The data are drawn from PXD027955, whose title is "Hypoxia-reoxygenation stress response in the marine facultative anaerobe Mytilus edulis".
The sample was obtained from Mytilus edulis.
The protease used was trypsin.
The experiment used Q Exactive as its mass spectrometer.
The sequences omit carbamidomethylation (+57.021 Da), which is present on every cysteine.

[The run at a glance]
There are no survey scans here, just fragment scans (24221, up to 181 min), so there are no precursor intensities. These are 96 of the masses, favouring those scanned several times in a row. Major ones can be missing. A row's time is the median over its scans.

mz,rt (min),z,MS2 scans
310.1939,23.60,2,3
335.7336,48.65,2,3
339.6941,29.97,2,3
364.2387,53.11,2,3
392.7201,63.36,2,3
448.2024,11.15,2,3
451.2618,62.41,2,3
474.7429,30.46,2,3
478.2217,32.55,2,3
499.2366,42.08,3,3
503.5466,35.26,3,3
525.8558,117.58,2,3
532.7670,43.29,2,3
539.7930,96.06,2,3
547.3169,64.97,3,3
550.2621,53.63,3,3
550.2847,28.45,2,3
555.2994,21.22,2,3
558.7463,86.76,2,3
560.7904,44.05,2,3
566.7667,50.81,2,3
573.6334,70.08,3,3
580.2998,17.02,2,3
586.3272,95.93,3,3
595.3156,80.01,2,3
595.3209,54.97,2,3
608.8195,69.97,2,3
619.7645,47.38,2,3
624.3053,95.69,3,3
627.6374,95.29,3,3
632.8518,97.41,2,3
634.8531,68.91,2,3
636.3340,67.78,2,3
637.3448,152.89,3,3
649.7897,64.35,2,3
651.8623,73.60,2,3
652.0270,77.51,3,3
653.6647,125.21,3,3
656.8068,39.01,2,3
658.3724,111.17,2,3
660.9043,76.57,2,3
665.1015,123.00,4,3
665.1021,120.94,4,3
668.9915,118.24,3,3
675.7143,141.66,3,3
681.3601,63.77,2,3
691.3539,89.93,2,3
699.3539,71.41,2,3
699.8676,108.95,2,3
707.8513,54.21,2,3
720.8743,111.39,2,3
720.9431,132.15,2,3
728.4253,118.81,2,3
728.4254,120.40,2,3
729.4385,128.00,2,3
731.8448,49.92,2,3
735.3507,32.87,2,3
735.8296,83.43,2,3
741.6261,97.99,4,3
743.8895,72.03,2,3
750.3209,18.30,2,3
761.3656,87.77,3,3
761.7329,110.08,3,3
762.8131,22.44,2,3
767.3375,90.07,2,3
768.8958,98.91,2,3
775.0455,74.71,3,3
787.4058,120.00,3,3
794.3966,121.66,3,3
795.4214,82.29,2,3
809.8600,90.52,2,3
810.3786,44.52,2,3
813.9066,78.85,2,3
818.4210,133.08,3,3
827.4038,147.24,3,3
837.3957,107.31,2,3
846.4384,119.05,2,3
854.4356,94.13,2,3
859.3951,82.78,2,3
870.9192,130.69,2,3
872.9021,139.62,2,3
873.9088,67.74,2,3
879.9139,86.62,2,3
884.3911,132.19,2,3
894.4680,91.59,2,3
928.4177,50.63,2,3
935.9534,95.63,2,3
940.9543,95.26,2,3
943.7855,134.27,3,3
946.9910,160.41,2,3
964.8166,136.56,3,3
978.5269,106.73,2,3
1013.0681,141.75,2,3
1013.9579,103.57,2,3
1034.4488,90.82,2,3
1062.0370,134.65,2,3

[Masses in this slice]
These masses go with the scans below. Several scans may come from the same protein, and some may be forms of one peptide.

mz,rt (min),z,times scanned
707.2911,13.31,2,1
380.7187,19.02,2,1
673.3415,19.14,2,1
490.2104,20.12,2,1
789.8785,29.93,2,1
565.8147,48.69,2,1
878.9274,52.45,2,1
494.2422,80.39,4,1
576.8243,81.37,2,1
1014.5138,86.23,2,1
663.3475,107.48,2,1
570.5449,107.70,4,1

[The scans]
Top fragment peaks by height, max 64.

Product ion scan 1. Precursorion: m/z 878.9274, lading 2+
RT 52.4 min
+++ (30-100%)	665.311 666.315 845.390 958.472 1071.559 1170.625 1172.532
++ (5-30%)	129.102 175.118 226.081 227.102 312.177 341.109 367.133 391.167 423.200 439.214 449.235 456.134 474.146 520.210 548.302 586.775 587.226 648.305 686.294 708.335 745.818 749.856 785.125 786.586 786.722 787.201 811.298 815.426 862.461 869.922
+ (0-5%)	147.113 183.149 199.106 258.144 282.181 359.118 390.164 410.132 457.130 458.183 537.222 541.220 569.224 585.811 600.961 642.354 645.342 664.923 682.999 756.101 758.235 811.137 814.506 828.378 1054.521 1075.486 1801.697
Labelled peaks: 175.12 is y1 +R; 312.18 is y2 +H; 449.24 is y3 +H; 548.30 is y4 +V; 708.34 is y5 +C; 845.39 is y6 +H; 958.47 is y7 +L; 1071.56 is y8 +I; 1170.63 is y9 +V; 585.81 is y9++; 642.35 is y10++ +I; 359.12 is b3 +END; 474.15 is b4 +D; 587.23 is b5 +I; 686.29 is b6 +V; 1054.52 is y8-NH3; 226.08 is b2-H2O; 341.11 is b3-H2O; 456.13 is b4-H2O; 569.22 is b5-H2O; 869.92 is p-H2O++; 458.18 is internal NDDI
Peptide call: ENDDIVILHCVHHR [almost certain]
From: UspA domain-containing protein (MEDL_44993, A0A8S3TPE3)

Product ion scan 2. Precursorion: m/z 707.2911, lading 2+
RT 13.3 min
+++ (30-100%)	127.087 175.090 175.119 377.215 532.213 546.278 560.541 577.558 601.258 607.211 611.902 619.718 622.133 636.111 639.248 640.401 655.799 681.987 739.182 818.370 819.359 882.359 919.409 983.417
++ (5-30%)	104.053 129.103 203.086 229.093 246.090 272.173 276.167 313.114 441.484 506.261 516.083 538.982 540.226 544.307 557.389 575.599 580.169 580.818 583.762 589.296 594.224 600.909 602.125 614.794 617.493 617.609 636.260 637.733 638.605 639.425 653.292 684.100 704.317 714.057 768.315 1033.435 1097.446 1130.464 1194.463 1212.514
Labelled peaks: 175.12 is y1 +R; 276.17 is y2 +T; 377.22 is y3 +T; 506.26 is y4 +E; 653.29 is y5 +M[Oxidation]; 768.32 is y6 +D; 882.36 is y7 +N; 983.42 is y8 +T; 1097.45 is y9 +N; 203.09 is b2 +AM; 532.21 is b5 +NNT; 589.30 is y5-CH4SO; 636.26 is y5-NH3; 704.32 is y6-CH4SO; 818.37 is y7-CH4SO; 919.41 is y8-CH4SO; 540.23 is y9-H2O++; 1194.46 is y10-NH3; 175.09 is a2; 104.05 is imm. M
Peptide call: AMNNTNDM[Oxidation]ETTR [almost certain]
From: CTNNB1 (MEDL_30816, A0A8S3S9Q1)

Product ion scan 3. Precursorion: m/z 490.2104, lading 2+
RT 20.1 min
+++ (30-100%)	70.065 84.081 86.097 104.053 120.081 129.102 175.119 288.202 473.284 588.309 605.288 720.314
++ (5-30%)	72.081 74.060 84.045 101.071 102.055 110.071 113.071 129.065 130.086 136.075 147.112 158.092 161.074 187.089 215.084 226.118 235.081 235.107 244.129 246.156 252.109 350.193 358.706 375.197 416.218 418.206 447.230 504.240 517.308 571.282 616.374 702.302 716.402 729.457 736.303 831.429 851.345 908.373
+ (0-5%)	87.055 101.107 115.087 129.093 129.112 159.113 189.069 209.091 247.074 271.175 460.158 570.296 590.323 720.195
Labelled peaks: 175.12 is y1 +R; 246.16 is y2 +A; 375.20 is y3 +E; 504.24 is y4 +E; 605.29 is y5 +T; 720.31 is y6 +D; 908.37 is y8 +GM; 129.07 is b2 +AG; 158.09 is y1-NH3; 702.30 is y6-H2O; 101.07 is a2; 74.06 is imm. T; 84.05 is imm. E-H2O; 102.06 is imm. E; 104.05 is imm. M; 129.11 is imm. R
Peptide call: AGMDTEEAR [almost certain]
From: KCTD8_12_16 (MEDL_44680, A0A8S3TDT5)

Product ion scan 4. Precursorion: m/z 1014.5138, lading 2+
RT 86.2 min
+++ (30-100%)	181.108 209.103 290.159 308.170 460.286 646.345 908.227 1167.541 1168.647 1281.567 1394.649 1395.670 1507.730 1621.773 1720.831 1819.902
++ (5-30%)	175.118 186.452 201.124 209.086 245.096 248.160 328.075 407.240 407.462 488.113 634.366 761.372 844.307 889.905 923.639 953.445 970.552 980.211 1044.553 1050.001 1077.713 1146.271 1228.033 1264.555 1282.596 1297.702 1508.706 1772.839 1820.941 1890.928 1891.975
Labelled peaks: 175.12 is y1 +R; 460.29 is y4 +LAT; 646.35 is y6 +AD; 761.37 is y7 +D; 1167.54 is y10 +YQD; 1281.57 is y11 +N; 1394.65 is y12 +I; 1507.73 is y13 +L; 1621.77 is y14 +N; 1720.83 is y15 +V; 1819.90 is y16 +V; 1890.93 is y17 +A; 209.10 is b2 +HA; 308.17 is b3 +V; 407.24 is b4 +V; 634.37 is b6 +NL; 1264.56 is y11-NH3; 290.16 is b3-H2O; 181.11 is a2
Peptide call: HAVVNLINYQDDADLATR [almost certain]
From: CTNNB1 (MEDL_30816, A0A8S3S9Q1)

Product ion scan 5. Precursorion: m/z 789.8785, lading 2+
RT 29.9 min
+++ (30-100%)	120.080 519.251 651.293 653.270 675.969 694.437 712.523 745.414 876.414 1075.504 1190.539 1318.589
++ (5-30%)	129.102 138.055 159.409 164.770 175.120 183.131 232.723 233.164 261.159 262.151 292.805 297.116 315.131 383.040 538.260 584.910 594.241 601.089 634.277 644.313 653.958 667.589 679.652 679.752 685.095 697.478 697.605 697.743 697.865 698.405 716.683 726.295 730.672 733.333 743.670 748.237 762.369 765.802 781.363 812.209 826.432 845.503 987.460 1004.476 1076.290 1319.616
Labelled peaks: 175.12 is y1 +R; 262.15 is y2 +S; 519.25 is y4 +QE; 634.28 is y5 +D; 762.37 is y6 +K; 876.41 is y7 +N; 1004.48 is y8 +Q; 1075.50 is y9 +A; 538.26 is y9++; 1190.54 is y10 +D; 1318.59 is y11 +Q; 733.33 is y12++ +F; 261.16 is b2 +LF; 987.46 is y8-NH3; 651.29 is y11-NH3++; 233.16 is a2; 781.36 is p-NH3++; 315.13 is internal QDA; 120.08 is imm. F
Peptide call: LFQDAQNKDQESR [almost certain]
From: DNAJC3 (MEDL_39405, A0A8S3SZ36)

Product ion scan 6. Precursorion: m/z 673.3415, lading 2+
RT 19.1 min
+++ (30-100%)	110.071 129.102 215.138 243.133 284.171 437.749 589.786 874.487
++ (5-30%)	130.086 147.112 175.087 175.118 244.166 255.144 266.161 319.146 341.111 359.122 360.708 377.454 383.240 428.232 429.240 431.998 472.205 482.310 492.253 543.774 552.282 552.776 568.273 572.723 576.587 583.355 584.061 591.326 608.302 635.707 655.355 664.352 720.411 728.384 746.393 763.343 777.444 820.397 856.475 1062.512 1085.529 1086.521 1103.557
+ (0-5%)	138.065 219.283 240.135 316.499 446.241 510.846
Labelled peaks: 147.11 is y1 +K; 284.17 is y2 +H; 383.24 is y3 +V; 482.31 is y4 +V; 583.36 is y5 +T; 720.41 is y6 +H; 360.71 is y6++; 777.44 is y7 +G; 874.49 is y8 +P; 437.75 is y8++; 1103.56 is y11 +GGD; 552.28 is y11++; 243.13 is b2 +LE; 472.21 is b5 +GGD; 763.34 is b8 +PGH; 1062.51 is b11 +TVV; 129.10 is y1-H2O; 130.09 is y1-NH3; 266.16 is y2-H2O; 856.48 is y8-H2O; 429.24 is y8-NH3++; 1086.52 is y11-NH3; 543.77 is y11-NH3++; 215.14 is a2; 359.12 is internal EGGD; 492.25 is internal PGHTV; 591.33 is internal PGHTVV; 110.07 is imm. H
Peptide call: LEGGDPGHTVVHK [highly likely]
From: UspA domain-containing protein (MEDL_44993, A0A8S3TPE3)

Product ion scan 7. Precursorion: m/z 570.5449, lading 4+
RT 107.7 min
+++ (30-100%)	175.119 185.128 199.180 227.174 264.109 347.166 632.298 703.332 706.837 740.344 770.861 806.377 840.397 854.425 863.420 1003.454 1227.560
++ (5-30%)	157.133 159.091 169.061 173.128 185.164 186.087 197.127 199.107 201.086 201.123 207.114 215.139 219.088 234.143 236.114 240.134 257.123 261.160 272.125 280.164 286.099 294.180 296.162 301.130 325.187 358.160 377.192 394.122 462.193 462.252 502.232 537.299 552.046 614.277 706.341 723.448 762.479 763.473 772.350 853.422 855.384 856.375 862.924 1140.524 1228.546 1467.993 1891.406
Labelled peaks: 175.12 is y1 +R; 347.17 is y3 +GD; 462.19 is y4 +D; 632.30 is y6 +AV; 703.33 is y7 +A; 840.40 is y8 +H; 1003.45 is y9 +Y; 502.23 is y9++; 1140.52 is y10 +H; 1227.56 is y11 +S; 614.28 is y11++; 706.34 is y13++ +AL; 770.86 is y14++ +E; 806.38 is y15++ +A; 862.92 is y16++ +L; 227.17 is b2 +LL; 272.13 is y5-H2O++; 537.30 is b6-NH3; 199.18 is a2; 157.13 is internal LA-CO; 173.13 is internal LS-CO; 185.13 is internal LA; 186.09 is internal GQ; 201.09 is internal AE; 201.12 is internal LS; 257.12 is internal AGQ; 301.13 is internal HY; 706.84 is y13++ isotope; 863.42 is y16++ isotope
Peptide call: LLAAGQLAEALSHYHAAVDGDR via the M+1 peak [almost certain]
From: DNAJC3 (MEDL_39405, A0A8S3SZ36)

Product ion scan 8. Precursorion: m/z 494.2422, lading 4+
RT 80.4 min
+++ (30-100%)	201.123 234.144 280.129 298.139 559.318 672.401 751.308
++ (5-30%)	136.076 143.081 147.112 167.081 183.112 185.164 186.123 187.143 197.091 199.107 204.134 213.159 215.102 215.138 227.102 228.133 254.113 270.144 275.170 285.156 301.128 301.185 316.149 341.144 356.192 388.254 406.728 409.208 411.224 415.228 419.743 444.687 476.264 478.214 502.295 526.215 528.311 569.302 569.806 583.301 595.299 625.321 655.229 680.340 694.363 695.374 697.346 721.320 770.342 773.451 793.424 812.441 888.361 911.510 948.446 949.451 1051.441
Labelled peaks: 147.11 is y1 +K; 234.14 is y2 +S; 478.21 is y4 +ED; 751.31 is y7 +SAD; 888.36 is y8 +H; 444.69 is y8++; 1051.44 is y9 +Y; 526.22 is y9++; 583.30 is b5; 697.35 is b6 +N; 201.12 is a2; 341.14 is internal PEN; 136.08 is imm. Y
Peptide call: DLKPENLLYHSADEDSK [almost certain]
From: CAMK1 (MEDL_66573, A0A8S3VBA8)
Further peaks fit a co-eluting peptide: VLEPEVFHLNPGK (3+, m/z 493.61): 204.13 is y2; 213.16 is b2; 301.19 is y3; 415.23 is y4; 528.31 is y5; 812.44 is y7; 911.51 is y8

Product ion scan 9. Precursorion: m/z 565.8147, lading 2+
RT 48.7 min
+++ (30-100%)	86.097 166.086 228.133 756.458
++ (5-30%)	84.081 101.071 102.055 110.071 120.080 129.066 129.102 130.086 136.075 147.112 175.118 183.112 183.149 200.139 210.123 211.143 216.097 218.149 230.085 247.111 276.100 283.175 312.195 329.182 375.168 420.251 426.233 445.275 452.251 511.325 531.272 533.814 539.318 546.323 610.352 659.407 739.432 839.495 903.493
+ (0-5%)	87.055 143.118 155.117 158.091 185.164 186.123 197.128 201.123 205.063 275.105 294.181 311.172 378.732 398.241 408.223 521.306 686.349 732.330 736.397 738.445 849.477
Labelled peaks: 147.11 is y1 +K; 218.15 is y2 +A; 445.28 is y4 +NI; 546.32 is y5 +T; 659.41 is y6 +I; 756.46 is y7 +P; 378.73 is y7++; 903.49 is y8 +M[Oxidation]; 452.25 is y8++; 129.07 is b2 +GA; 228.13 is b3 +V; 375.17 is b4 +M[Oxidation]; 686.35 is b7 +PIT; 129.10 is y1-H2O; 130.09 is y1-NH3; 201.12 is y2-NH3; 738.45 is y7-H2O; 739.43 is y7-NH3; 839.50 is y8-CH4SO; 420.25 is y8-CH4SO++; 210.12 is b3-H2O; 311.17 is b4-CH4SO; 408.22 is b5-CH4SO; 521.31 is b6-CH4SO; 736.40 is b8-CH4SO; 849.48 is b9-CH4SO; 101.07 is a2; 200.14 is a3; 533.81 is p-CH4SO++; 183.15 is internal PI-CO; 211.14 is internal PI; 216.10 is internal TN; 247.11 is internal VM[Oxidation]; 329.18 is internal ITN; 426.23 is internal PITN; 539.32 is internal PITNI; 610.35 is internal PITNIA; 84.08 is imm. K-NH3; 86.10 is imm. L/I; 87.06 is imm. N
Peptide call: GAVM[Oxidation]PITNIAK [almost certain]
From: 60S ribosomal protein L13 (MEDL_4024, A0A8S3PX76)

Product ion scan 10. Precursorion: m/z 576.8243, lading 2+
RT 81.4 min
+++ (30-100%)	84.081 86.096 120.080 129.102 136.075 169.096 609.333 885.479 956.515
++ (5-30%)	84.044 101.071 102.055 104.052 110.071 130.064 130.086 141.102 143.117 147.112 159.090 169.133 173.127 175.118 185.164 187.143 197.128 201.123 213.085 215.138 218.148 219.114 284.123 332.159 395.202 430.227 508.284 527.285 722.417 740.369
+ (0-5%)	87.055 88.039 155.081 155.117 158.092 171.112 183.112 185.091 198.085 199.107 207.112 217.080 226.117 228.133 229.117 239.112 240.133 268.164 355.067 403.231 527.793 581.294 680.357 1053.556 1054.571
Labelled peaks: 175.12 is y1 +R; 395.20 is y3 +GY; 508.28 is y4 +L; 609.33 is y5 +T; 722.42 is y6 +I; 885.48 is y7 +Y; 956.52 is y8 +A; 527.29 is y9++ +P; 197.13 is b2 +VP; 268.16 is b3 +A; 158.09 is y1-NH3; 169.13 is a2; 332.16 is internal PAY; 86.10 is imm. L/I; 136.08 is imm. Y
Peptide call: VPAYITLGYR [almost certain]
From: KCTD8_12_16 (MEDL_44680, A0A8S3TDT5)

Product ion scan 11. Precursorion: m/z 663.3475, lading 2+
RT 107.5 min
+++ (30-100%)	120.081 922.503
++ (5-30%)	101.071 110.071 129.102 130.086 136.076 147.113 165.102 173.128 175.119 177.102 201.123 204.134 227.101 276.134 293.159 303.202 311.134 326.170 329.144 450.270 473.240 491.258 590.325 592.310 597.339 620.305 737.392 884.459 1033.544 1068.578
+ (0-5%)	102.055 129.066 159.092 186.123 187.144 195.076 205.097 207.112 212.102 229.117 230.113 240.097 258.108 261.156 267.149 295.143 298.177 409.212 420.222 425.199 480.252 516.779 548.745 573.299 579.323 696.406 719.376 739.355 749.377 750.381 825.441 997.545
Labelled peaks: 147.11 is y1 +K; 204.13 is y2 +G; 303.20 is y3 +V; 450.27 is y4 +F; 597.34 is y5 +F; 696.41 is y6 +V; 922.50 is y8 +PE; 129.07 is b2 +AG; 276.13 is b3 +F; 129.10 is y1-H2O; 130.09 is y1-NH3; 186.12 is y2-H2O; 1033.54 is y9-NH3; 516.78 is y9-H2O++; 101.07 is a2; 177.10 is internal GF-CO; 201.12 is internal EV-CO; 205.10 is internal GF; 227.10 is internal PE; 229.12 is internal EV; 267.15 is internal FF-CO; 295.14 is internal FF; 326.17 is internal PEV; 473.24 is internal PEVF; 620.31 is internal PEVFF; 719.38 is internal PEVFFV; 102.06 is imm. E; 120.08 is imm. F
Peptide call: AGFQPEVFFVGK [almost certain]
From: ALS2 (MEDL_54296, A0A8S3UIG8)

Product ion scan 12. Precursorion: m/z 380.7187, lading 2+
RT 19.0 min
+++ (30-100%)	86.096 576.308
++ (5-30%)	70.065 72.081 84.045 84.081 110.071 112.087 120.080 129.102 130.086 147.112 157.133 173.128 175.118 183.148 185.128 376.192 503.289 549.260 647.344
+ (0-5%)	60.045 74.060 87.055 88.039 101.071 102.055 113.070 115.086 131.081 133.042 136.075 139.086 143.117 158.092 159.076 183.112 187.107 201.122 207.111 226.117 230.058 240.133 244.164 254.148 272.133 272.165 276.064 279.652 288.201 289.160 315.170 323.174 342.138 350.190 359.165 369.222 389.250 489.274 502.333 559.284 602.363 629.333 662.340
Labelled peaks: 175.12 is y1 +R; 289.16 is y2 +N; 376.19 is y3 +S; 489.27 is y4 +I; 576.31 is y5 +S; 647.34 is y6 +A; 185.13 is b2 +LA; 158.09 is y1-NH3; 272.13 is y2-NH3; 359.17 is y3-NH3; 559.28 is y5-NH3; 279.65 is y5-H2O++; 629.33 is y6-H2O; 315.17 is y6-H2O++; 254.15 is b3-H2O; 157.13 is a2; 244.16 is a3; 131.08 is internal AS-CO; 159.08 is internal AS; 173.13 is internal SI-CO; 183.11 is internal SI-H2O; 201.12 is internal SI; 60.05 is imm. S; 86.10 is imm. L/I; 87.06 is imm. N; 112.09 is imm. R-NH3
Peptide call: LASISNR [almost certain]
From: KCTD8_12_16 (MEDL_44680, A0A8S3TDT5)

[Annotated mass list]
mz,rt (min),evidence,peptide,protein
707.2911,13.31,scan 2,AMNNTNDM[Oxidation]ETTR,CTNNB1 (A0A8S3S9Q1)
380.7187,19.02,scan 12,LASISNR,KCTD8_12_16 (A0A8S3TDT5)
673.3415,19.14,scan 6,LEGGDPGHTVVHK,UspA domain-containing protein (A0A8S3TPE3)
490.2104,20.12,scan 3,AGMDTEEAR,KCTD8_12_16 (A0A8S3TDT5)
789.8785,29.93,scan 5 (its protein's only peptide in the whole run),LFQDAQNKDQESR,DNAJC3 (A0A8S3SZ36) (rests on one peptide)
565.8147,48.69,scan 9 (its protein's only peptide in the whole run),GAVM[Oxidation]PITNIAK,60S ribosomal protein L13 (A0A8S3PX76) (rests on one peptide)
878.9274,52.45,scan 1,ENDDIVILHCVHHR,UspA domain-containing protein (A0A8S3TPE3)
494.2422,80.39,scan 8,DLKPENLLYHSADEDSK,CAMK1 (A0A8S3VBA8)
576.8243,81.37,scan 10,VPAYITLGYR,KCTD8_12_16 (A0A8S3TDT5)
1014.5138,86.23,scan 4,HAVVNLINYQDDADLATR,CTNNB1 (A0A8S3S9Q1)
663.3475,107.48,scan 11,AGFQPEVFFVGK,ALS2 (A0A8S3UIG8)
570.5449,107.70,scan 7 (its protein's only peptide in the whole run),LLAAGQLAEALSHYHAAVDGDR via the M+1 peak,DNAJC3 (A0A8S3SZ36) (rests on one peptide)

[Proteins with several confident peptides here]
- Scans 1 and 6: 2 peptides of UspA domain-containing protein (MEDL_44993, A0A8S3TPE3). These scans cover residues 32-45 and 96-108 of its 152 residues.
- Scans 2 and 4: 2 peptides of CTNNB1 (MEDL_30816, A0A8S3S9Q1). These scans cover residues 15-32 and 82-93 of its 686 residues.
- Scans 3, 10 and 12: 3 peptides of KCTD8_12_16 (MEDL_44680, A0A8S3TDT5). These scans cover residues 112-118, 137-146 and 239-247 of its 259 residues.
- Scans 5 and 7: 2 peptides of DNAJC3 (MEDL_39405, A0A8S3SZ36). These scans cover residues 48-69 and 341-353 of its 480 residues.